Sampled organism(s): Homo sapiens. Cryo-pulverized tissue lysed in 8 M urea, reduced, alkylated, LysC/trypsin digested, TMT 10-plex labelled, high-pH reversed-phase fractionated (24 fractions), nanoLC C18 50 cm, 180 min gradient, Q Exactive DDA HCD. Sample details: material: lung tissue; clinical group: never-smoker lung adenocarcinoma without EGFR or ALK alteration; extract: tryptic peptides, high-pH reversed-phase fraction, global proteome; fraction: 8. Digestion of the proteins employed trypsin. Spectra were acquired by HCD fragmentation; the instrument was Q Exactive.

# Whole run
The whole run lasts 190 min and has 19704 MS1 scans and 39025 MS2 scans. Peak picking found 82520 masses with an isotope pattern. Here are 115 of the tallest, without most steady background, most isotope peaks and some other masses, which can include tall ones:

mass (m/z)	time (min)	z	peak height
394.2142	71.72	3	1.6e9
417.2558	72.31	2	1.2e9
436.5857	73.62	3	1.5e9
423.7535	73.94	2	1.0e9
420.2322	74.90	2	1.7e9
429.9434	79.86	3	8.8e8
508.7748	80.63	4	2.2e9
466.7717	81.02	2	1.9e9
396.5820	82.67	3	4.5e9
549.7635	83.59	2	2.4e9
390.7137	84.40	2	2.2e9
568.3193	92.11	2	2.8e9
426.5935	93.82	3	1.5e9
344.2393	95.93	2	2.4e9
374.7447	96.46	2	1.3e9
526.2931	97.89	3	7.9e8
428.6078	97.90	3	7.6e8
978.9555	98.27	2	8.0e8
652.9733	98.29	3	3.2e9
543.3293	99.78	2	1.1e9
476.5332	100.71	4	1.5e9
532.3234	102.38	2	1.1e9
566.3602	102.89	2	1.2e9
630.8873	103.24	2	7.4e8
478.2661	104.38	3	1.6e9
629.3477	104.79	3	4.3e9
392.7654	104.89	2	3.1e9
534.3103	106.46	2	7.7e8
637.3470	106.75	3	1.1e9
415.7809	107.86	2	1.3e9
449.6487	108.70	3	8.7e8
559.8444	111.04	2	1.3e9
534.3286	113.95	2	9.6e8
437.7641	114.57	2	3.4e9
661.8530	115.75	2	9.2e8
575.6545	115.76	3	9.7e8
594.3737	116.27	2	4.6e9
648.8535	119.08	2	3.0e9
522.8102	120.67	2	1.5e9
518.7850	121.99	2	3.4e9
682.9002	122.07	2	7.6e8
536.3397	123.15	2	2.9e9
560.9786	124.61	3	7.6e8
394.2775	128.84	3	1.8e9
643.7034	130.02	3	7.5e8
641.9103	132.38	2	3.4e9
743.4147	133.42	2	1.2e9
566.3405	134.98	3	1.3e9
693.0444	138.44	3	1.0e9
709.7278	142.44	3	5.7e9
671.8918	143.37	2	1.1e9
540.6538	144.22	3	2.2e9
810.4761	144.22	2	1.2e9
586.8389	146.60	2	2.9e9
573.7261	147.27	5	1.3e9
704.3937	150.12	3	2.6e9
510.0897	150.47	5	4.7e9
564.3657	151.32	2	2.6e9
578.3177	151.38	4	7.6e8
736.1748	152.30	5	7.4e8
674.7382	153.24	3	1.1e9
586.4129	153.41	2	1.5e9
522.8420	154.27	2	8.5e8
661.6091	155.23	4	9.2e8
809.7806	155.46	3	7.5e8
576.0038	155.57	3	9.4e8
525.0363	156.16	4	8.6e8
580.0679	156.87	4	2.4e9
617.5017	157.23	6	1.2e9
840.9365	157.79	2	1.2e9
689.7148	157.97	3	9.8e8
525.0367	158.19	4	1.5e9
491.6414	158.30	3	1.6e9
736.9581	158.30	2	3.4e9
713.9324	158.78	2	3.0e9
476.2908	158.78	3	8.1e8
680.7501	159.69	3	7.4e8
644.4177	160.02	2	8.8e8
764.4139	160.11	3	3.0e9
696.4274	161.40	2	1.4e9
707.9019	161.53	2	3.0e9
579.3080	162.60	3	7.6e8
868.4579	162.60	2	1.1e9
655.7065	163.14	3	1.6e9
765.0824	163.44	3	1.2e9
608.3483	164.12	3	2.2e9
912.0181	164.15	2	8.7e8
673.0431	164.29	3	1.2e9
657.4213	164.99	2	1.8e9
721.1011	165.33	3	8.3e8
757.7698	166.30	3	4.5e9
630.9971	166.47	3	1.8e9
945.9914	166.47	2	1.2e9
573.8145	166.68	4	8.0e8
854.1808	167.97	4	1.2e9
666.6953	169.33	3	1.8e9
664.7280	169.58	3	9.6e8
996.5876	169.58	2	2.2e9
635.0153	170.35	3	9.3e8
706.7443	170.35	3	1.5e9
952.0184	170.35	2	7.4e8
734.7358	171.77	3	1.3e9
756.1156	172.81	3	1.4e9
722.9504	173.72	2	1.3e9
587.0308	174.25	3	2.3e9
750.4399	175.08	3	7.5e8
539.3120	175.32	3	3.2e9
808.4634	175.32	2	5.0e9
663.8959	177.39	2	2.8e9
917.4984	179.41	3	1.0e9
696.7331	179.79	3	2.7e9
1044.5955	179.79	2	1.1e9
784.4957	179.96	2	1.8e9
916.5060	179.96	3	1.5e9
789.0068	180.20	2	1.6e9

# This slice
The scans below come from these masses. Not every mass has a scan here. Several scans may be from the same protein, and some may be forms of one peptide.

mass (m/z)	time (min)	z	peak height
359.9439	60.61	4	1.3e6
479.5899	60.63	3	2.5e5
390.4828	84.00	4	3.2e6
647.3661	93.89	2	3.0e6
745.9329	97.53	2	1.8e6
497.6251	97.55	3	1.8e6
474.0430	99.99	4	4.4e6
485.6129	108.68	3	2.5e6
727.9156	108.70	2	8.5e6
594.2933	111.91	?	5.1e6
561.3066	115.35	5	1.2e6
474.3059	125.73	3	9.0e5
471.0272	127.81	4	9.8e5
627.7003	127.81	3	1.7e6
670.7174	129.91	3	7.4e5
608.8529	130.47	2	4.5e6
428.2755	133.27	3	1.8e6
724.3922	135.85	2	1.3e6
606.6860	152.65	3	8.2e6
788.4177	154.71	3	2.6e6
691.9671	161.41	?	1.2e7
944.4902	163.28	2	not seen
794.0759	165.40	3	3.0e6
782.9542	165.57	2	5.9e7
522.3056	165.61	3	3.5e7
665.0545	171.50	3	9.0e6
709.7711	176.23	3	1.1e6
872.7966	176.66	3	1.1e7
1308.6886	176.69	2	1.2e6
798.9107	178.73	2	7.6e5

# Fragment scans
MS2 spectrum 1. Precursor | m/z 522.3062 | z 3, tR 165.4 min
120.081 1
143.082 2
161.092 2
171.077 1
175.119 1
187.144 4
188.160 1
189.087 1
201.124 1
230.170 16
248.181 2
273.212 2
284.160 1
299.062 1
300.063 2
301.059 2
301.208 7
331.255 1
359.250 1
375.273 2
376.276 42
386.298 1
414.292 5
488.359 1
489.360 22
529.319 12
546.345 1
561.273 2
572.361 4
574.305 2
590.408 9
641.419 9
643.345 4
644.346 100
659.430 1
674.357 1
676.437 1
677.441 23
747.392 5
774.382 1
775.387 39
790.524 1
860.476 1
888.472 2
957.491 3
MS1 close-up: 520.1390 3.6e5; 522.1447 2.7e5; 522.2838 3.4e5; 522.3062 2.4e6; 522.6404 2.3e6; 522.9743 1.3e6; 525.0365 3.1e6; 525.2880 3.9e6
Annotated peaks: b(4) at 644.346; y(1) at 376.276; b(5) at 775.387; y(4) at 677.441; y(2) at 489.360; intact tag at 230.170; b(3) at 529.319; y(3) at 590.408; b(1) at 301.208; b(2) at 414.292; a(5) at 747.392; b(7)-H2O at 957.491; b(6) at 888.472; a(1) at 273.212; int. ST-CO at 161.092; int. ST at 189.087; int. ST-H2O at 171.077; y(4)-H2O at 659.430; y(5) at 790.524; a(6) at 860.476; a(2) at 386.298; int. IS at 201.124; y(1)-NH3 at 359.250
Possible peptides:
- [+229.1629]-ALDDMISTLK[+229.1629], 99%

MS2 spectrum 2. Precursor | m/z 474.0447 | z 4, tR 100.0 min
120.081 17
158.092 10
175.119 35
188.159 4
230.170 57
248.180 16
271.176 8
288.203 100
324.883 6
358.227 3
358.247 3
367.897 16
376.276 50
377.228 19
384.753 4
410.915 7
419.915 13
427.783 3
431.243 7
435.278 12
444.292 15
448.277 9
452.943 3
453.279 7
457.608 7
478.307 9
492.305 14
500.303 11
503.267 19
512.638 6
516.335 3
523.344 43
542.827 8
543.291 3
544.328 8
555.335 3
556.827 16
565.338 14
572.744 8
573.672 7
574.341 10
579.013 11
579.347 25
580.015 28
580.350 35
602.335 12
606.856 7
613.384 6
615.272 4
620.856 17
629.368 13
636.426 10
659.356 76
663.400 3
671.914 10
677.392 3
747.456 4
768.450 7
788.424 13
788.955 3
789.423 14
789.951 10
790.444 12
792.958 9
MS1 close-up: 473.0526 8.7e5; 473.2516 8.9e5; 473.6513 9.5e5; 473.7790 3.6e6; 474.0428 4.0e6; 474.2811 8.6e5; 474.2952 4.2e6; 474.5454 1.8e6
Annotated peaks: intact tag at 230.170; y(1) at 376.276; y(2) at 523.344; b(5) 3+ at 377.228; immonium F at 120.081; b(6)-NH3 2+ at 620.856; b(5)-NH3 2+ at 556.827; b(5) 2+ at 565.338; b(4)-NH3 2+ at 492.305; b(6) 2+ at 629.368; b(6) 3+ at 419.915; y(3) at 636.426; b(7) 3+ at 457.608; y(4)-NH3 at 747.456; b(2) 2+ at 358.247; b(7)-NH3 2+ at 677.392; b(3)-NH3 2+ at 427.783; b(1) at 358.227
Possible peptides:
- [+229.1629]-QK[+229.1629]REEQLFK[+229.1629], 70%

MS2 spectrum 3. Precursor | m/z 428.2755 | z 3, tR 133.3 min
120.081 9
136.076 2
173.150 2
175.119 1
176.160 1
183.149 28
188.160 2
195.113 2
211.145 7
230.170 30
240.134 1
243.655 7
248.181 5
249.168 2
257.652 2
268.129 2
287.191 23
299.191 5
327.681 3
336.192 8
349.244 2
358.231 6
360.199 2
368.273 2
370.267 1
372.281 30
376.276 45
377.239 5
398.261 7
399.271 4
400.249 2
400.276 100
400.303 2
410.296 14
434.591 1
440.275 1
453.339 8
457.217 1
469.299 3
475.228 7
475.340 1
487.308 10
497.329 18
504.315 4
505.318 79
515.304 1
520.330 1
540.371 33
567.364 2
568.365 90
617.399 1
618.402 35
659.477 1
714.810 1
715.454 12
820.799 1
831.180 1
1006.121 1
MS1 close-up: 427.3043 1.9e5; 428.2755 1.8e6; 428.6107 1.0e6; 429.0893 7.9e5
Annotated peaks: b(2) at 400.276; b(4) at 568.365; y(2) at 505.318; y(1) at 376.276; y(3) at 618.402; a(4) at 540.371; a(2) at 372.281; intact tag at 230.170; int. LP-CO at 183.149; b(1) at 287.191; b(3) at 497.329; y(4) at 715.454; y(2)-H2O at 487.308; int. LP at 211.145; y(4) 2+ at 358.231
Possible peptides:
- [+229.1629]-GLPAPIEK[+229.1629], 95%

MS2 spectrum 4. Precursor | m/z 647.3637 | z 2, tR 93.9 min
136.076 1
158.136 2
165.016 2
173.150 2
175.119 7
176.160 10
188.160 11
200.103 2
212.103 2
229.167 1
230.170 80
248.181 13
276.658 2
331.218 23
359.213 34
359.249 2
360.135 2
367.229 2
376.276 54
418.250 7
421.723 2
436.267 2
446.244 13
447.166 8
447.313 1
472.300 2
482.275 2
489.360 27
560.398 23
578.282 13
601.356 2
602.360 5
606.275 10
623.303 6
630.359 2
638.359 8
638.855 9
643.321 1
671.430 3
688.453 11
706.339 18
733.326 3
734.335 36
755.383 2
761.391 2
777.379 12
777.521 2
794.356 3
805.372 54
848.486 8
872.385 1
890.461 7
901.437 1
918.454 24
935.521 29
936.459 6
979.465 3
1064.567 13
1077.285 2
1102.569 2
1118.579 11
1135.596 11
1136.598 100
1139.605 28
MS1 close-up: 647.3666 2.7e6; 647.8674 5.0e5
Annotated peaks: intact tag at 230.170; b(5) at 805.372; y(1) at 376.276; b(4) at 734.335; b(1) at 359.213; y(6) at 935.521; y(2) at 489.360; b(6) at 918.454; y(3) at 560.398; a(1) at 331.218; a(4) at 706.339; a(3) at 578.282; b(2) at 446.244; a(5) at 777.379; y(4) at 688.453; b(3) at 606.275; prec-NH3 2+ at 638.855; int. SC[+57.0215]QA at 447.166; prec-H2O 2+ at 638.359; y(5) at 848.486; a(2) at 418.250; a(6) at 890.461; y(4)-NH3 at 671.430; int. C[+57.0215]QA at 360.135; y(1)-NH3 at 359.249; int. QA at 200.103; b(6)-NH3 at 901.437
Possible peptides:
- [+229.1629]-ESC[+57.0215]QAIK[+229.1629], 99%

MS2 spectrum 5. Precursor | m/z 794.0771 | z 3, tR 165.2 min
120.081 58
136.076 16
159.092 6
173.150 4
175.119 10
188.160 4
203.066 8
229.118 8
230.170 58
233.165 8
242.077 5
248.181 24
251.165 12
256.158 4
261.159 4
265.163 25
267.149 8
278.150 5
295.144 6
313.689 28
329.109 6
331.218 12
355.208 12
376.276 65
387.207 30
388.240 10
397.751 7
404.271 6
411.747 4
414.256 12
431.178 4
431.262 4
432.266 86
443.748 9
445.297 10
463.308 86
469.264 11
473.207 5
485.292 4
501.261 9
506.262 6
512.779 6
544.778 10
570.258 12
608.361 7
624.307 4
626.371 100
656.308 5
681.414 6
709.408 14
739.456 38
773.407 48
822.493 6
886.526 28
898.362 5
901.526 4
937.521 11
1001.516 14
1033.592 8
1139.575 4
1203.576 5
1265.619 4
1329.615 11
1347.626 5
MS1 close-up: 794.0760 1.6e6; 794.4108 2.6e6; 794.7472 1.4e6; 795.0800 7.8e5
Annotated peaks: b(4) at 626.371; y(2) at 463.308; b(2) at 432.266; y(1) at 376.276; immonium F at 120.081; intact tag at 230.170; b(5) at 773.407; y(4) at 739.456; y(3) 2+ at 313.689; y(5) at 886.526; immonium Y at 136.076; b(7) at 1001.516; b(5)-CH4SO at 709.408; b(2)-H2O at 414.256; int. PPM[+15.9949]LD at 570.258; b(1) at 331.218; b(7)-CH4SO at 937.521; b(11)-H2O at 1329.615; y(2)-H2O at 445.297; int. DS at 203.066; int. FL-CO at 233.165; int. LD at 229.118; int. FF-CO at 267.149; y(6) at 1033.592; b(4)-H2O at 608.361; a(2) at 404.271; b(6)-CH4SO at 822.493; int. FF at 295.144; int. PM[+15.9949]LD at 473.207; b(9) at 1203.576; b(11) at 1347.626; int. LDSD at 431.178; b(9)-CH4SO at 1139.575; int. FL at 261.159
Possible peptides:
- [+229.1629]-TTPPM[+15.9949]LDSDGSFFLYSK[+229.1629], 99%

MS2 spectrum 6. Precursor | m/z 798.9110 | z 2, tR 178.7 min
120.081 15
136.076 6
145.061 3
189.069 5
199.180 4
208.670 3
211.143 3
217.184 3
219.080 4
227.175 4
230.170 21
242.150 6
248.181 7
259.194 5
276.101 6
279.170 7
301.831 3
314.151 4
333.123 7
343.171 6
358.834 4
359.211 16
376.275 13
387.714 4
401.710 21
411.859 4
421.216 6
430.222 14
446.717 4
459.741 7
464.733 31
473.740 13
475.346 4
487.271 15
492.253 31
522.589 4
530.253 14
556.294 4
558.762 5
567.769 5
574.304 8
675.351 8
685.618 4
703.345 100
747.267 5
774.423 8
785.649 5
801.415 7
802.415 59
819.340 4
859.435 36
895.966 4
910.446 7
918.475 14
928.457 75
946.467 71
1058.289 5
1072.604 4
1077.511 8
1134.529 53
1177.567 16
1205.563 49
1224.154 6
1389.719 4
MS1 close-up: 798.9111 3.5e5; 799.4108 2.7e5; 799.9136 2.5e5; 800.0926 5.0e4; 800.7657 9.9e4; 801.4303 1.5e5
Annotated peaks: b(4) at 703.345; b(7)-H2O at 928.457; b(7) at 946.467; b(5) at 802.415; b(9) at 1134.529; b(10) at 1205.563; b(6) at 859.435; intact tag at 230.170; b(1) at 359.211; a(10) at 1177.567; b(2) at 487.271; immonium F at 120.081; a(7) at 918.475; a(5) at 774.423; b(3) at 574.304; a(4) at 675.351; b(8) at 1077.511; y(2) at 279.170; int. GSMG at 333.123; int. GAL at 242.150; int. GSM at 276.101; int. MG at 189.069; b(3)-H2O at 556.294; int. LL at 227.175; int. LL-CO at 199.180; int. SM at 219.080; int. GS at 145.061
Possible peptides:
- [+229.1629]-EQSEVGSMGALLF, 99%

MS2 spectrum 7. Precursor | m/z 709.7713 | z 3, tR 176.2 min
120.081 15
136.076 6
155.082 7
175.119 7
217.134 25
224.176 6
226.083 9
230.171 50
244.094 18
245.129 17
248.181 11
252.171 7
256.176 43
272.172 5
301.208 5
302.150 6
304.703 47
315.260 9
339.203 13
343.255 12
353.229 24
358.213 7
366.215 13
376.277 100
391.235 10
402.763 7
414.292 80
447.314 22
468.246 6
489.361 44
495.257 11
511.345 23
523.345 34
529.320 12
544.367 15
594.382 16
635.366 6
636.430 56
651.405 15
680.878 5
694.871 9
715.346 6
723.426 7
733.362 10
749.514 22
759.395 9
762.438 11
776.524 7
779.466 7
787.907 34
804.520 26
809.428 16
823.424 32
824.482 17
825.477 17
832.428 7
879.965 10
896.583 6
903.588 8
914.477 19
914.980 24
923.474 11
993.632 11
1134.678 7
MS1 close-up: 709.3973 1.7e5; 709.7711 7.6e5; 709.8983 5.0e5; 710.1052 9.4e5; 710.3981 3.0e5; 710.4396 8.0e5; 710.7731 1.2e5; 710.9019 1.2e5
Annotated peaks: y(1) at 376.277; b(2) at 414.292; y(3) at 636.430; intact tag at 230.171; y(2) at 489.361; b(6) at 804.520; b(3) at 511.345; y(4) at 749.514; immonium F at 120.081; b(1) at 343.255; y(6) at 993.632; int. PPPV at 391.235; a(1) at 315.260; b(7) at 903.588; b(10) at 1134.678; int. PFL at 358.213; a(6) at 776.524; int. GPF at 302.150; y(5) at 896.583
Possible peptides:
- [+229.1629]-IAPPPVVSSGPFLFIK[+229.1629], 99%

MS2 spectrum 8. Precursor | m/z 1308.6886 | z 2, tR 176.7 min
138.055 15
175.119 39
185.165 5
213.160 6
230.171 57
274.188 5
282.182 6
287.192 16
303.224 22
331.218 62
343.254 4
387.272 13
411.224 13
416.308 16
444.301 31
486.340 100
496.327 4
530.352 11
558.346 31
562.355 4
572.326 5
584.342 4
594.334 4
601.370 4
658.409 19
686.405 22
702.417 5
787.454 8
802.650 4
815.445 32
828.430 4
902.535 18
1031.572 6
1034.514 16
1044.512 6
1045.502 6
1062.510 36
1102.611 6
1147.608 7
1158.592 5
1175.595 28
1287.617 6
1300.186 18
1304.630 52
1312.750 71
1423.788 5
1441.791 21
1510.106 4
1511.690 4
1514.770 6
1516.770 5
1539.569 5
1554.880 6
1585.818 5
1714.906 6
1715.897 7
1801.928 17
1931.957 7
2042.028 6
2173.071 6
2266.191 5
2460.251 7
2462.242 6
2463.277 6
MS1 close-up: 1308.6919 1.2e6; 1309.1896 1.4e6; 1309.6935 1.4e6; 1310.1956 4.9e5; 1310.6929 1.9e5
Annotated peaks: y(4) at 486.340; y(12) at 1312.750; b(1) at 331.218; intact tag at 230.171; b(9) at 1304.630; y(1) at 175.119; b(7) at 1062.510; b(5) at 815.445; b(2) at 444.301; b(3) at 558.346; b(8) at 1175.595; a(1) at 303.224; b(4) at 686.405; y(13) at 1441.791; a(4) at 658.409; y(8) at 902.535; prec-NH3 2+ at 1300.186; y(16) at 1801.928; a(2) at 416.308; a(7) at 1034.514; int. EPLA at 411.224; y(3) at 387.272; a(3) at 530.352; a(5) at 787.454; y(15) 13C at 1715.897; y(10) at 1102.611; int. PLA at 282.182; b(11) at 1514.770; y(9) at 1031.572; y(18)-NH3 at 2042.028; b(7)-H2O at 1044.512; y(14) at 1554.880; b(9)-NH3 at 1287.617; y(19) at 2173.071; y(15) at 1714.906; int. VL at 213.160; int. VL-CO at 185.165; y(13)-H2O at 1423.788; y(6) at 702.417; y(2) at 274.188; b(12) at 1585.818; y(5)-NH3 at 584.342; y(5) at 601.370
Possible peptides:
- [+229.1629]-TINQESC[+57.0215]IEPLAESITDVLVR, 99%

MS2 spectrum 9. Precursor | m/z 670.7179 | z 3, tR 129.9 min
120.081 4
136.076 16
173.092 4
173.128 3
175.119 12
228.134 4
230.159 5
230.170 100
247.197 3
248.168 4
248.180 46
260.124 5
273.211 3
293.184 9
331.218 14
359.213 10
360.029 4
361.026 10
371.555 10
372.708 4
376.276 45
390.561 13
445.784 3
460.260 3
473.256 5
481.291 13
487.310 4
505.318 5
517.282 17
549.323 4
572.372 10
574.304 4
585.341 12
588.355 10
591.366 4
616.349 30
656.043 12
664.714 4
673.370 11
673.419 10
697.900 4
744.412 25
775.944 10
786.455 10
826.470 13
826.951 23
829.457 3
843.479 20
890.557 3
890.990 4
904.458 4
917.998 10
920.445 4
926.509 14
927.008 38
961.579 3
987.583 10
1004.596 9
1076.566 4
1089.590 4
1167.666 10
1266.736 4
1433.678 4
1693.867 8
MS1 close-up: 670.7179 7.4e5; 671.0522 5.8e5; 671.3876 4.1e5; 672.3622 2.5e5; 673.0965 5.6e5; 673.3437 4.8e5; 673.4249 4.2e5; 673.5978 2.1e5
Annotated peaks: intact tag at 230.170; y(1) at 376.276; b(4) at 616.349; b(5) at 744.412; b(6) at 843.479; b(3) at 517.282; immonium Y at 136.076; a(1) at 331.218; y(13) 2+ at 826.470; b(1) at 359.213; y(4)-NH3 at 673.419; y(8) at 1167.666; a(4) at 588.355; y(12) 2+ at 775.944; y(7)-NH3 at 987.583; y(3)-NH3 at 572.372; y(7) at 1004.596; prec-H2O 3+ at 664.714; y(9) at 1266.736; y(10) 2+ at 697.900; b(2) at 460.260; y(6) 2+ at 445.784; y(6) at 890.557
Possible peptides:
- [+229.1629]-ETGVQVYNSLTGRK[+229.1629], 99%

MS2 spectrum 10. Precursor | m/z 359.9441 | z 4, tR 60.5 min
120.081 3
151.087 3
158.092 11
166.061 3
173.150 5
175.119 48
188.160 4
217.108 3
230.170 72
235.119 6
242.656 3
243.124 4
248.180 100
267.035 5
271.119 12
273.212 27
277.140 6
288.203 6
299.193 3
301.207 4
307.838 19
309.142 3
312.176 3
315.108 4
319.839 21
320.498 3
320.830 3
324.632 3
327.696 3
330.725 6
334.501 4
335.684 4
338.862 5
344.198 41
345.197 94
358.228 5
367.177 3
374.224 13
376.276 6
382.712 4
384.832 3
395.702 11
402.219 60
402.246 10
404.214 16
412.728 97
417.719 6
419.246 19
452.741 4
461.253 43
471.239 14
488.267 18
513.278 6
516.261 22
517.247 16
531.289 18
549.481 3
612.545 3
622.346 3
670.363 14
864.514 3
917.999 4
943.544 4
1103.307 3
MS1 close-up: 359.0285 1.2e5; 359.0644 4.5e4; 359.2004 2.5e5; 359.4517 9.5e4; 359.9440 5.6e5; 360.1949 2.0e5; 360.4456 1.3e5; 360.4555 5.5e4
Annotated peaks: y(6) 2+ at 412.728; b(1) at 345.197; intact tag at 230.170; b(2) at 402.219; y(1) at 175.119; y(7) 2+ at 461.253; y(5) 2+ at 344.198; b(3) at 516.261; y(7) 3+ at 307.838; y(4) at 531.289; a(3) at 488.267; y(6)-NH3 2+ at 404.214; y(5)-NH3 at 670.363; a(2) at 374.224; y(1)-NH3 at 158.092; y(3) at 402.246; int. PH at 235.119; y(2) at 288.203; y(4)-H2O at 513.278; y(5)-NH3 2+ at 335.684; y(7)-NH3 2+ at 452.741; b(5)-NH3 2+ at 367.177
Possible peptides:
- [+229.1629]-N[+0.9840]GNPHRENLR, 99%

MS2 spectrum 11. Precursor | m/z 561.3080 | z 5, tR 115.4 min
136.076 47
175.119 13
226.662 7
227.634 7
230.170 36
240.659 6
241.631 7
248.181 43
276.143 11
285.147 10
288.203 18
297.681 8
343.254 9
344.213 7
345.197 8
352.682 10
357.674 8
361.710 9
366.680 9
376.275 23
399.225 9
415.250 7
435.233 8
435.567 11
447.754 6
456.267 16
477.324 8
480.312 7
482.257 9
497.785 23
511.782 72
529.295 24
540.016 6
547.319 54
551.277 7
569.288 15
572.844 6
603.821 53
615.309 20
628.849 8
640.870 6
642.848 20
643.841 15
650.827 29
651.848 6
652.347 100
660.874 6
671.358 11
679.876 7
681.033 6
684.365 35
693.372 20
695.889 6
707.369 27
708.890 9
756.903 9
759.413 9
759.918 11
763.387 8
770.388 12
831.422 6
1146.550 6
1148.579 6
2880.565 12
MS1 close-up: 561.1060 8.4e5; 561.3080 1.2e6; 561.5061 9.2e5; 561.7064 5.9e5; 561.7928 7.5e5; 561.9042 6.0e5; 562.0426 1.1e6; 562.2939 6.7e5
Annotated peaks: y(9) 2+ at 652.347; b(7) 2+ at 511.782; y(8) 2+ at 603.821; immonium Y at 136.076; intact tag at 230.170; b(10)-H2O 2+ at 684.365; y(1) at 376.275; b(9) 2+ at 642.848; b(10) 2+ at 693.372; y(9) 3+ 13C at 435.567; y(11) 2+ 13C at 759.918; b(5) 2+ at 399.225; y(11) 2+ at 759.413; y(10) 2+ at 708.890; y(9) 3+ at 435.233; y(2) at 477.324; b(2) at 415.250; b(6) 2+ at 447.754
Possible peptides:
- [+229.1629]-GQPREPQVYTLPPSREEMTK[+229.1629] via the M+1 peak, 99%

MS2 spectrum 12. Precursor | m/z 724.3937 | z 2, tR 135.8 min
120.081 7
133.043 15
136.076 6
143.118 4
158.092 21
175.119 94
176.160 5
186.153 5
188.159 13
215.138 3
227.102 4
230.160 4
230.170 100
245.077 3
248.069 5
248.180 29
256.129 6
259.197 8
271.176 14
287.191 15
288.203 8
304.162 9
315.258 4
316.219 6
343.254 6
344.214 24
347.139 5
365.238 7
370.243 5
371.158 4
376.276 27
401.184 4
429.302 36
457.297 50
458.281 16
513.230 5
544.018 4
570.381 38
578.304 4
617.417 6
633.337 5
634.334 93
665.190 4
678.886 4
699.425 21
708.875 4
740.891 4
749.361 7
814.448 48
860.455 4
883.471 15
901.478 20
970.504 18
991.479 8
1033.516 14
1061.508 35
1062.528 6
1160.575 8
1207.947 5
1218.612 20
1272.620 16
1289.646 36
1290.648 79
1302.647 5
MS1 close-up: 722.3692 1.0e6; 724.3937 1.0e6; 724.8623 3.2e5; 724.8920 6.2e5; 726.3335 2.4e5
Annotated peaks: intact tag at 230.170; y(1) at 175.119; y(5) at 634.334; b(3) at 457.297; b(6) at 814.448; b(4) at 570.381; a(3) at 429.302; b(8) at 1061.508; b(2) at 344.214; b(5) at 699.425; y(1)-NH3 at 158.092; b(7) at 901.478; immonium C(cam) at 133.043; b(1) at 287.191; b(7)-H2O at 883.471; a(8) at 1033.516; y(2)-NH3 at 271.176; y(8) at 991.479; a(1) at 259.197; b(9) at 1160.575; y(2) at 288.203; y(6) at 749.361; a(2) at 316.219; int. SC[+57.0215] at 248.069; y(3)-NH3 at 370.243; int. SC[+57.0215]V at 347.139; int. ED at 245.077
Possible peptides:
- [+229.1629]-GGIIEDSC[+57.0215]VLR, 99%

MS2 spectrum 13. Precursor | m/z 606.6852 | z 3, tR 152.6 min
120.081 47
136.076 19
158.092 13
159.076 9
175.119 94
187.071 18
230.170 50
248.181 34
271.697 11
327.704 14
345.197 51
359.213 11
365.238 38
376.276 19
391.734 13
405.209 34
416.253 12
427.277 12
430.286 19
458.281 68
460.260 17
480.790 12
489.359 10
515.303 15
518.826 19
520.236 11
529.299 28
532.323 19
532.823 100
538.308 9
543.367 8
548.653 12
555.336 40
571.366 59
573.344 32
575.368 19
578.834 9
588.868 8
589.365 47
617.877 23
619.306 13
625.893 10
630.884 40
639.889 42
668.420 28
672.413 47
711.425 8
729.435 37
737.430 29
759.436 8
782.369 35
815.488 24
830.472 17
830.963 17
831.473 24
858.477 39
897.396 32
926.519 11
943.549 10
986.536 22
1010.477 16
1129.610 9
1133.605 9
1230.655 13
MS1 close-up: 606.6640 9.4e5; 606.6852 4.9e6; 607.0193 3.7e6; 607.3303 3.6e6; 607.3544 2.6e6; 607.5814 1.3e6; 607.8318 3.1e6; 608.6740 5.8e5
Annotated peaks: y(1) at 175.119; b(2) at 458.281; b(3) at 571.366; b(1) at 345.197; intact tag at 230.170; immonium F at 120.081; b(4) at 672.413; y(4)-NH3 at 555.336; b(6) at 858.477; b(5) at 729.435; y(12) 2+ at 737.430; y(5)-NH3 at 668.420; y(6)-NH3 at 815.488; b(7) at 986.536; a(2) at 430.286; int. GE at 187.071; y(1)-NH3 at 158.092; y(10)-NH3 at 1230.655; y(7) 2+ at 480.790; y(3)-NH3 at 427.277; y(7)-NH3 at 943.549; y(9)-NH3 at 1129.610; b(8) at 1133.605; int. TG at 159.076; b(5)-H2O at 711.425; a(3) at 543.367
Possible peptides:
- [+229.1629]-DLLTGEQFIQLRR, 99%

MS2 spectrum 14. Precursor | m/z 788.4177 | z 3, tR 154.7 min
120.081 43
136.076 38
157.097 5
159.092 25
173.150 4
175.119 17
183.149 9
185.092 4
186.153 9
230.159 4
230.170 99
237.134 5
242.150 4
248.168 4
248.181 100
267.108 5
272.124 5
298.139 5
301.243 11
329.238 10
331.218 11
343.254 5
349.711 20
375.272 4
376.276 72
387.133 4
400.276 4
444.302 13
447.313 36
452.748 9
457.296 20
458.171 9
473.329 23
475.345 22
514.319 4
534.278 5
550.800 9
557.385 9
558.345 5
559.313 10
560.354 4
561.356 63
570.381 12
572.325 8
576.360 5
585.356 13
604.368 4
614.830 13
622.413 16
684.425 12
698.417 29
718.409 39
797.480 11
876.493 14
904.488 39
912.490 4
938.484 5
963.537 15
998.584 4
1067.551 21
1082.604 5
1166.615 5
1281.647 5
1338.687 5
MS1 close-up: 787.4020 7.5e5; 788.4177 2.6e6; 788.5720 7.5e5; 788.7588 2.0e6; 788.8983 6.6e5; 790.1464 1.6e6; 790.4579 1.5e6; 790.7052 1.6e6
Annotated peaks: intact tag at 230.170; y(1) at 376.276; y(3) at 561.356; immonium F at 120.081; b(4) at 718.409; b(5) at 904.488; immonium Y at 136.076; y(2) at 447.313; y(4) at 698.417; immonium W at 159.092; b(6) at 1067.551; y(4) 2+ at 349.711; b(2) at 457.296; a(5) at 876.493; a(1) at 301.243; y(5) at 797.480; b(1) at 329.238; b(7) at 1166.615; int. VH at 237.134; int. GV at 157.097; int. VDG at 272.124; b(8) at 1281.647; b(3) at 604.368
Possible peptides:
- [+229.1629]-VQFNWYVDGVEVHNAK[+229.1629], 90%

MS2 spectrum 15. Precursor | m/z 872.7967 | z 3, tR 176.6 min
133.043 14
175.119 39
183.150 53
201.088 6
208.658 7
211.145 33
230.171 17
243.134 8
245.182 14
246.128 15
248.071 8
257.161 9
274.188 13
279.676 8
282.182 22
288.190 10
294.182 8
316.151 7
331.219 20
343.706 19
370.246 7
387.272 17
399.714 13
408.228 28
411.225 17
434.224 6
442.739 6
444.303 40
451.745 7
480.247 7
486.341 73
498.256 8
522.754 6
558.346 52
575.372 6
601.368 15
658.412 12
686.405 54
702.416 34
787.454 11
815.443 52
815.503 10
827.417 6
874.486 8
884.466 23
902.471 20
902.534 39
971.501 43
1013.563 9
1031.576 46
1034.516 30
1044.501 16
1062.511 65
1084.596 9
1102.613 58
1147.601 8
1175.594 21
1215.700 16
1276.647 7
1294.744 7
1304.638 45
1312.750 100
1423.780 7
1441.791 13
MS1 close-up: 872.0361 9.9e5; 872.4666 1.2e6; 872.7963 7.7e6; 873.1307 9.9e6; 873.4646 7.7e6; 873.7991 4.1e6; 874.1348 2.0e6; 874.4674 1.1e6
Same neutral mass as scan 8, in a different charge state and at about the same time. Shared peaks include scan 8's y(4), y(5), y(6), y(8), y(9), y(10), y(12) and y(13).
Annotated peaks: y(12) at 1312.750; y(4) at 486.341; b(7) at 1062.511; y(10) at 1102.613; b(4) at 686.405; int. PL-CO at 183.150; b(3) at 558.346; b(5) at 815.443; y(9) at 1031.576; b(9) at 1304.638; b(2) at 444.303; y(1) at 175.119; y(8) at 902.534; y(6) at 702.416; int. PL at 211.145; a(7) at 1034.516; b(6)-H2O at 884.466; int. PLA at 282.182; b(8) at 1175.594; b(1) at 331.219; int. EPLA at 411.225; y(3) at 387.272; intact tag at 230.171; y(11) at 1215.700; b(7)-H2O at 1044.501; y(5) at 601.368; immonium C(cam) at 133.043; y(13) at 1441.791; y(2) at 274.188; a(4) at 658.412; a(5) at 787.454; y(7) at 815.503; y(10)-H2O at 1084.596; y(9)-H2O at 1013.563; y(2)-NH3 at 257.161; int. SC[+57.0215] at 248.071; int. IE at 243.134; int. PLAES at 498.256; a(8) at 1147.601; y(12)-H2O at 1294.744; a(9) at 1276.647; int. TDV at 316.151; y(13)-H2O at 1423.780; y(3)-NH3 at 370.246; int. AE at 201.088
Possible peptides:
- [+229.1629]-TINQESC[+57.0215]IEPLAESITDVLVR, 99%

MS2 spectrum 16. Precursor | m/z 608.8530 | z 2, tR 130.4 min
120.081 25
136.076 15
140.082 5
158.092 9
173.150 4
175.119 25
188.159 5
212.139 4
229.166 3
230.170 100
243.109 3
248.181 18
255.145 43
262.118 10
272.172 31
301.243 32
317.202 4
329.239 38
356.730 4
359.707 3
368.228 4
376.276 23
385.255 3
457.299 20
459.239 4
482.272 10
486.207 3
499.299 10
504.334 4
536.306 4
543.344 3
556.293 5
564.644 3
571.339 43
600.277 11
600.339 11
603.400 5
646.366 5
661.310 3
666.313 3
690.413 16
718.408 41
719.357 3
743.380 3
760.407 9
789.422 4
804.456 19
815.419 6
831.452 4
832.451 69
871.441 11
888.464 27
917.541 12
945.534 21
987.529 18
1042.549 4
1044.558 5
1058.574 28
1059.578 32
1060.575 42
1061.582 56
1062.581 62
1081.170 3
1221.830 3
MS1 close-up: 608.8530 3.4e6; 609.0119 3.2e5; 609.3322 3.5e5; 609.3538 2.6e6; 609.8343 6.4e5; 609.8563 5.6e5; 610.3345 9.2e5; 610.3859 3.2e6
Annotated peaks: intact tag at 230.170; b(5) at 832.451; b(3) at 571.339; y(2)-NH3 at 255.145; b(4) at 718.408; b(1) at 329.239; a(1) at 301.243; y(2) at 272.172; y(7) at 888.464; y(1) at 175.119; immonium F at 120.081; b(6) at 945.534; b(2) at 457.299; a(5) at 804.456; a(4) at 690.413; a(6) at 917.541; y(7)-NH3 at 871.441; prec-NH3 2+ at 600.339; y(4)-NH3 at 482.272; y(4) at 499.299; int. NF at 262.118; y(6) at 760.407; y(1)-NH3 at 158.092; b(5)-NH3 at 815.419; y(5) at 646.366; y(3)-NH3 at 368.228; a(3) at 543.344; y(6)-NH3 at 743.380; y(3) at 385.255; int. QN at 243.109
Possible peptides:
- [+229.1629]-VQNFNLPR, 99%

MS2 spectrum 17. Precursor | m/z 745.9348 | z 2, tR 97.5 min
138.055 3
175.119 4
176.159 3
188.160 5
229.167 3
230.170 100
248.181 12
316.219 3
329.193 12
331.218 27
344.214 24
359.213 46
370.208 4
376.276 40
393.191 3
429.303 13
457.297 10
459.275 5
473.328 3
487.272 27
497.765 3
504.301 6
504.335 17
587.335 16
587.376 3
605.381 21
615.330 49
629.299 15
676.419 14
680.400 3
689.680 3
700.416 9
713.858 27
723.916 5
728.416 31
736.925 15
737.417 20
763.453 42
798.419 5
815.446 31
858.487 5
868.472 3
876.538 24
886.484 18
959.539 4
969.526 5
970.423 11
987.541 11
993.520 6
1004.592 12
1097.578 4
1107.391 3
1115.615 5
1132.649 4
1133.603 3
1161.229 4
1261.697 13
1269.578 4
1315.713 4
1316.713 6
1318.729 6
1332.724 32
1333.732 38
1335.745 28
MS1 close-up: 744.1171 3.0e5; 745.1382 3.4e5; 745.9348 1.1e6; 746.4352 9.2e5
Annotated peaks: intact tag at 230.170; b(3) at 615.330; b(1) at 359.213; y(5) at 763.453; y(1) at 376.276; b(5) at 815.446; b(4) at 728.416; b(2) at 487.272; a(1) at 331.218; y(6) at 876.538; y(3) at 605.381; prec-NH3 2+ at 737.417; b(6) at 886.484; y(2) at 504.335; a(3) at 587.335; prec-H2O 2+ at 736.925; y(4) at 676.419; y(7) at 1004.592; a(4) at 700.416; b(7)-H2O at 969.526; a(6) at 858.487; a(2) at 459.275; b(5)-NH3 at 798.419; y(8) at 1132.649; b(8)-H2O at 1097.578; int. QQL at 370.208; y(3)-H2O at 587.376; b(6)-H2O at 868.472
Possible peptides:
- [+229.1629]-EQQLSATQK[+229.1629], 99%

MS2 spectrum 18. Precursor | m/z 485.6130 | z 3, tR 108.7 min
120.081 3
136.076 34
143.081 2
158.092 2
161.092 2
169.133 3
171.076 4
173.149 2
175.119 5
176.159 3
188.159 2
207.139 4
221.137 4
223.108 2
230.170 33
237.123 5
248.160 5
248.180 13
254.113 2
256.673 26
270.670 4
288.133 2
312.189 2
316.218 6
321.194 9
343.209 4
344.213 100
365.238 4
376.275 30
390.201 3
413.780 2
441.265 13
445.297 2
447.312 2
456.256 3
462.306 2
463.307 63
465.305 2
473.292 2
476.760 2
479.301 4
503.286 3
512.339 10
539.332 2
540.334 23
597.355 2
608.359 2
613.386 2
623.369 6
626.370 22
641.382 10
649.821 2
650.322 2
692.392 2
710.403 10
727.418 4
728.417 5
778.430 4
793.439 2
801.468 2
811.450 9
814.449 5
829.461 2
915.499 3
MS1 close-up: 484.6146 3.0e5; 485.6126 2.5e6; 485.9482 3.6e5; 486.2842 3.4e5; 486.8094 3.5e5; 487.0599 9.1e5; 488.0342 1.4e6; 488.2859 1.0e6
Annotated peaks: b(1) at 344.213; y(2) at 463.307; immonium Y at 136.076; intact tag at 230.170; y(1) at 376.275; b(3) at 540.334; y(3) at 626.370; b(2) at 441.265; a(3) at 512.339; b(5)-H2O at 710.403; b(4) at 641.382; b(6)-H2O at 811.450; a(1) at 316.218; b(4)-H2O at 623.369; b(5) at 728.417; y(5) at 814.449; y(4) at 727.418; y(6) at 915.499; a(4) at 613.386; a(6) at 801.468; b(6) at 829.461; y(3)-H2O at 608.359; y(2)-H2O at 445.297
Possible peptides:
- [+229.1629]-NPVTSTYSK[+229.1629], 99%

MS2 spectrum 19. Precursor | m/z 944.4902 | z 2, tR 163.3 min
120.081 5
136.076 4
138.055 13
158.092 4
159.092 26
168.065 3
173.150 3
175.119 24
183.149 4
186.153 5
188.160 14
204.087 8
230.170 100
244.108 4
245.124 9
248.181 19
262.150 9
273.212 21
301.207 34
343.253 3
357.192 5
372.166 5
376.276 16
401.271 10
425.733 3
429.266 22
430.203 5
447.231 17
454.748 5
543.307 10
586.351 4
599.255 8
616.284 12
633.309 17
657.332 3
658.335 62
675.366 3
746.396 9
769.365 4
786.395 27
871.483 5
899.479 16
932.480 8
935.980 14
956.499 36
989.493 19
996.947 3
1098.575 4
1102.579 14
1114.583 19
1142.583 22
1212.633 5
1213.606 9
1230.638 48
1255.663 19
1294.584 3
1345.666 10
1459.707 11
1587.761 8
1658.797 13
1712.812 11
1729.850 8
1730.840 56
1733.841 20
Annotated peaks: intact tag at 230.170; b(4) at 658.335; y(10) at 1230.638; b(7) at 956.499; b(1) at 301.207; b(5) at 786.395; immonium W at 159.092; y(1) at 175.119; b(8) at 1142.583; b(2) at 429.266; a(1) at 273.212; b(9) at 1255.663; y(8) at 989.493; a(8) at 1114.583; y(4) at 447.231; y(5) at 633.309; b(6) at 899.479; prec-NH3 2+ at 935.980; y(9) at 1102.579; y(5)-NH3 at 616.284; y(12) at 1459.707; a(2) at 401.271; b(3) at 543.307; y(11) at 1345.666; y(2) at 262.150; y(6) at 746.396; y(10)-NH3 at 1213.606; y(2)-NH3 at 245.124; y(13) at 1587.761; y(7) at 932.480; int. WGQ at 372.166; int. LGW at 357.192; a(6) at 871.483; y(4)-NH3 at 430.203; y(10)-H2O at 1212.633; y(1)-NH3 at 158.092; int. GW at 244.108; b(5)-NH3 at 769.365
Possible peptides:
- [+229.1629]-AQNDQLGWLWGQSR, 99%

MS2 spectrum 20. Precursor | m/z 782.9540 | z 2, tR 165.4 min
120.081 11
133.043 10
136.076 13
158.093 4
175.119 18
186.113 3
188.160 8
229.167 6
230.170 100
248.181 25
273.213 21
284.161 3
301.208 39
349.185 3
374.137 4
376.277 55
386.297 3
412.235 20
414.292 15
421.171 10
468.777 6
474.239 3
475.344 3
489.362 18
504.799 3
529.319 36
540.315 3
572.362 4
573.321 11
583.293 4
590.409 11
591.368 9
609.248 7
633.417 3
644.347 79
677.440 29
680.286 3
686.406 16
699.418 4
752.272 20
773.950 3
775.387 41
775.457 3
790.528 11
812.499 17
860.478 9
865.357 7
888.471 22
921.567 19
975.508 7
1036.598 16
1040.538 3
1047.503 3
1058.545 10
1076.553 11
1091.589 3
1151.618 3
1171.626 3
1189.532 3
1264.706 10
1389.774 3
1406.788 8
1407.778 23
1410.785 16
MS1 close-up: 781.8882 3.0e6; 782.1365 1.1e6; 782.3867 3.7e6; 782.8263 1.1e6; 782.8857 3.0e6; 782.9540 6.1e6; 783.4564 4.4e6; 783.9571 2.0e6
The same neutral mass as scan 1, in a different charge state and at about the same time. Recurring here: that scan's b(4), b(5), b(6), y(1), y(2), y(3), y(4) and y(5).
Annotated peaks: intact tag at 230.170; b(4) at 644.347; y(1) at 376.277; b(5) at 775.387; b(1) at 301.208; b(3) at 529.319; y(4) at 677.440; b(6) at 888.471; a(1) at 273.213; y(6) at 921.567; y(2) at 489.362; y(7) at 1036.598; b(2) at 414.292; y(5) at 790.528; y(3) at 590.409; b(8) at 1076.553; b(8)-H2O at 1058.545; y(9) at 1264.706; a(6) at 860.478; b(7) at 975.508; prec-H2O 2+ at 773.950; a(2) at 386.297; b(9)-H2O at 1171.626; y(8) at 1151.618
Possible peptides:
- [+229.1629]-ALDDMISTLK[+229.1629], 99%

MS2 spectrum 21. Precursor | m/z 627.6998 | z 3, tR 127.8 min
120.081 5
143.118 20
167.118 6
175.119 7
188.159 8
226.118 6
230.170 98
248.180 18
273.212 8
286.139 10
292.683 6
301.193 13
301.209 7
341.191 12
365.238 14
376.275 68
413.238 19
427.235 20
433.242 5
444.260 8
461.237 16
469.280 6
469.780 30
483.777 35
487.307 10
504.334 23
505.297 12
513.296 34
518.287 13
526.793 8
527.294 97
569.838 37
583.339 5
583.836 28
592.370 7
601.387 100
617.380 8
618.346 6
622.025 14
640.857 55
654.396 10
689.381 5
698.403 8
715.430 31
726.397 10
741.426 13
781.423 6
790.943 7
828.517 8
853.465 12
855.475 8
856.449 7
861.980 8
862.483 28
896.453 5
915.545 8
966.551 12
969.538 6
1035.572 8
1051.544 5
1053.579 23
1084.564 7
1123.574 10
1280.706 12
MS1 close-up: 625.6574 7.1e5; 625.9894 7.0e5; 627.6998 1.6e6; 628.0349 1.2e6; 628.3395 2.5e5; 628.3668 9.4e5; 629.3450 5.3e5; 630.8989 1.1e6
Annotated peaks: y(3) at 601.387; intact tag at 230.170; y(11) 3+ at 527.294; y(1) at 376.275; y(4) at 715.430; b(8) 2+ 13C at 583.836; y(2) at 504.334; y(3) 2+ at 301.193; y(2)-NH3 at 487.307; b(7) 2+ at 526.793; y(5) at 828.517; y(4)-NH3 at 698.403; a(1) at 273.212; b(1) at 301.209; y(3)-NH3 2+ at 292.683; y(11)-H2O 2+ at 781.423; b(8) 2+ at 583.339
Possible peptides:
- [+229.1629]-ARHTLDELNPQK[+229.1629] via the M+1 peak, 99%

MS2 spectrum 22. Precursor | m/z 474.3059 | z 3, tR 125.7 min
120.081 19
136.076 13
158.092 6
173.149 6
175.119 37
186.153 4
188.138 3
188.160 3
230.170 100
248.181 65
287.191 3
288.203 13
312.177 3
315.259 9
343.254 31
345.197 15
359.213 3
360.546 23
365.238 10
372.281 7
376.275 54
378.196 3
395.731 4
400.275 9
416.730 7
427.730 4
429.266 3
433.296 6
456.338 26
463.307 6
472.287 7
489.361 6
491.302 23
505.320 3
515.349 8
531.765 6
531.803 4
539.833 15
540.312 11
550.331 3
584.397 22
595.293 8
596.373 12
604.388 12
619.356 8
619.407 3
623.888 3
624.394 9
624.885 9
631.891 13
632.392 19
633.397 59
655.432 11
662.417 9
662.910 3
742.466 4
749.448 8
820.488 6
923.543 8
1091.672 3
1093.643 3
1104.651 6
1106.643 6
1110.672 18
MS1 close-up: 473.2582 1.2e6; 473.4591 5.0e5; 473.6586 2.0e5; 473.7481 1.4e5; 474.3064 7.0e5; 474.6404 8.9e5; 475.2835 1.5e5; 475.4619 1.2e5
Annotated peaks: intact tag at 230.170; y(1) at 175.119; b(1) at 343.254; b(2) at 456.338; b(3) at 584.397; immonium F at 120.081; y(7) 2+ at 539.833; b(4) at 655.432; a(1) at 315.259; y(3)-NH3 at 662.417; y(2)-NH3 at 515.349; y(4)-NH3 at 749.448; y(1)-NH3 at 158.092; y(5)-NH3 at 820.488; b(5) at 742.466
Possible peptides:
- [+229.1629]-LLQASFK[+229.1629]R, 99%

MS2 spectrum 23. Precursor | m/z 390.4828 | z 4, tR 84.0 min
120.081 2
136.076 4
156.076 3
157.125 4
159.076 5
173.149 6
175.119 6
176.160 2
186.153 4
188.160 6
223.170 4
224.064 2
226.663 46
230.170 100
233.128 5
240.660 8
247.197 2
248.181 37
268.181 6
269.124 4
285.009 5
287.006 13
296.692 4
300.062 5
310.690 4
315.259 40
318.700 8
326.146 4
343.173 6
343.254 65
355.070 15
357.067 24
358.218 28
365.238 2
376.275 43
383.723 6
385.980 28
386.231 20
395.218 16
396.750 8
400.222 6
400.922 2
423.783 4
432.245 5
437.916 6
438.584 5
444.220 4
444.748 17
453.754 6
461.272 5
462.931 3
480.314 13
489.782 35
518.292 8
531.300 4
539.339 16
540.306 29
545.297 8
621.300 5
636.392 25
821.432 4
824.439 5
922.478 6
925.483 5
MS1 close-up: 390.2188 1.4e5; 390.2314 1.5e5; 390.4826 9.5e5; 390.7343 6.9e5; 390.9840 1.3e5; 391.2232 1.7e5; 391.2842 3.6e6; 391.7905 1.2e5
Annotated peaks: intact tag at 230.170; b(1) at 343.254; y(1) at 376.275; a(1) at 315.259; y(6) 2+ at 489.782; y(7) 2+ at 540.306; prec-H2O 4+ at 385.980; y(3) at 636.392; prec-NH3 4+ at 386.231; y(2) at 539.339; b(8) 3+ at 395.218; b(2) at 480.314; y(3) 2+ at 318.700; b(2) 2+ at 240.660; y(4) 2+ at 396.750; int. GER at 343.173; b(6)-NH3 2+ at 453.754; int. TG at 159.076; y(5) 2+ at 461.272; b(4)-H2O 2+ at 310.690; int. TGER at 444.220; immonium Y at 136.076; y(7)-H2O 2+ at 531.300
Possible peptides:
- [+229.1629]-IHTGERPYK[+229.1629], 60%
- [+229.1629]-LHTGERPYK[+229.1629], 35%
These differ only by I and L, which have the same mass.

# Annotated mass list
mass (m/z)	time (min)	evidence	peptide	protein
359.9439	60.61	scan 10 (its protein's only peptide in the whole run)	[+229.1629]-N[+0.9840]GNPHRENLR	ANG (rests on one peptide)
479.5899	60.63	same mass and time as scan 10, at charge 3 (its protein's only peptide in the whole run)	[+229.1629]-N[+0.9840]GNPHRENLR	ANG (rests on one peptide)
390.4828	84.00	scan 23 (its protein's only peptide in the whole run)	[+229.1629]-IHTGERPYK[+229.1629] (I or L uncertain)	ZNF610 (or a close relative) (rests on one peptide)
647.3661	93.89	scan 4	[+229.1629]-ESC[+57.0215]QAIK[+229.1629]	HYAL1
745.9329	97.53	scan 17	[+229.1629]-EQQLSATQK[+229.1629]	KPNA1
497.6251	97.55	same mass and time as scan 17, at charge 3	[+229.1629]-EQQLSATQK[+229.1629]	KPNA1
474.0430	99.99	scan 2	[+229.1629]-QK[+229.1629]REEQLFK[+229.1629] (uncertain)	KPNA1 (or a close relative), if the peptide is right
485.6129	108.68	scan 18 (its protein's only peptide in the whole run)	[+229.1629]-NPVTSTYSK[+229.1629]	PRKAA1 (rests on one peptide)
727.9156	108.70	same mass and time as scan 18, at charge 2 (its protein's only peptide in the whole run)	[+229.1629]-NPVTSTYSK[+229.1629]	PRKAA1 (rests on one peptide)
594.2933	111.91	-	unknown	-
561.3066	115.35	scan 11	[+229.1629]-GQPREPQVYTLPPSREEMTK[+229.1629] via the M+1 peak	IGHG2 (or a close relative)
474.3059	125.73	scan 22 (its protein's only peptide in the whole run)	[+229.1629]-LLQASFK[+229.1629]R	MAPRE2 (rests on one peptide)
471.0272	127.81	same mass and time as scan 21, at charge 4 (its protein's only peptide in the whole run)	[+229.1629]-ARHTLDELNPQK[+229.1629] via the M+1 peak	PRKAA1 (rests on one peptide)
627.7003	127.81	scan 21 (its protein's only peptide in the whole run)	[+229.1629]-ARHTLDELNPQK[+229.1629] via the M+1 peak	PRKAA1 (rests on one peptide)
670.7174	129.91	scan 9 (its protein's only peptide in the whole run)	[+229.1629]-ETGVQVYNSLTGRK[+229.1629]	CARS2 (rests on one peptide)
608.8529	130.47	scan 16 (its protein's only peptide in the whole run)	[+229.1629]-VQNFNLPR	GBP5 (rests on one peptide)
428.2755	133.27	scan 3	[+229.1629]-GLPAPIEK[+229.1629]	IGHG2 (or a close relative)
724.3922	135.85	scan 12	[+229.1629]-GGIIEDSC[+57.0215]VLR	CCT3
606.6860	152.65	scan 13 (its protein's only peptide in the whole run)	[+229.1629]-DLLTGEQFIQLRR	PRPF39 (rests on one peptide)
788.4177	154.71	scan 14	[+229.1629]-VQFNWYVDGVEVHNAK[+229.1629]	IGHG2 (or a close relative)
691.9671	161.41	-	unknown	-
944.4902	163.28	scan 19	[+229.1629]-AQNDQLGWLWGQSR	HYAL1
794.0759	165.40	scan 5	[+229.1629]-TTPPM[+15.9949]LDSDGSFFLYSK[+229.1629]	IGHG2 (or a close relative)
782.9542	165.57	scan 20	[+229.1629]-ALDDMISTLK[+229.1629]	CCT3
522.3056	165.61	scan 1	[+229.1629]-ALDDMISTLK[+229.1629]	CCT3
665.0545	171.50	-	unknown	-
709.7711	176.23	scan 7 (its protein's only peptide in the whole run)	[+229.1629]-IAPPPVVSSGPFLFIK[+229.1629]	NRP1 (rests on one peptide)
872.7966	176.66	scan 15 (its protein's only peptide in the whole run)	[+229.1629]-TINQESC[+57.0215]IEPLAESITDVLVR	MCL1 (rests on one peptide)
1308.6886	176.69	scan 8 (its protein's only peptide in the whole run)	[+229.1629]-TINQESC[+57.0215]IEPLAESITDVLVR	MCL1 (rests on one peptide)
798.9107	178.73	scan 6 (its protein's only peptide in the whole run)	[+229.1629]-EQSEVGSMGALLF	SEC61A1 (rests on one peptide)

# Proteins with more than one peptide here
- Scans 1, 12 and 20: 2 peptides of T-complex protein 1 subunit gamma (CCT3, P49368). These scans cover residues 129-138 and 206-216 of its 545 residues.
- Scans 3, 5, 11 and 14: 4 peptides of Immunoglobulin heavy constant gamma 2 (IGHG2, P01859). These scans cover residues 152-167, 206-213, 220-239 and 272-288 of its 395 residues. Each could also come from a close relative.
- Scans 4 and 19: 2 peptides of Hyaluronidase-1 (HYAL1, Q12794). These scans cover residues 227-240 and 331-337 of its 435 residues.
- Scans 18 and 21: 2 peptides of 5'-AMP-activated protein kinase catalytic subunit alpha-1 (PRKAA1, Q13131). These scans cover residues 385-396 and 449-457 of its 559 residues.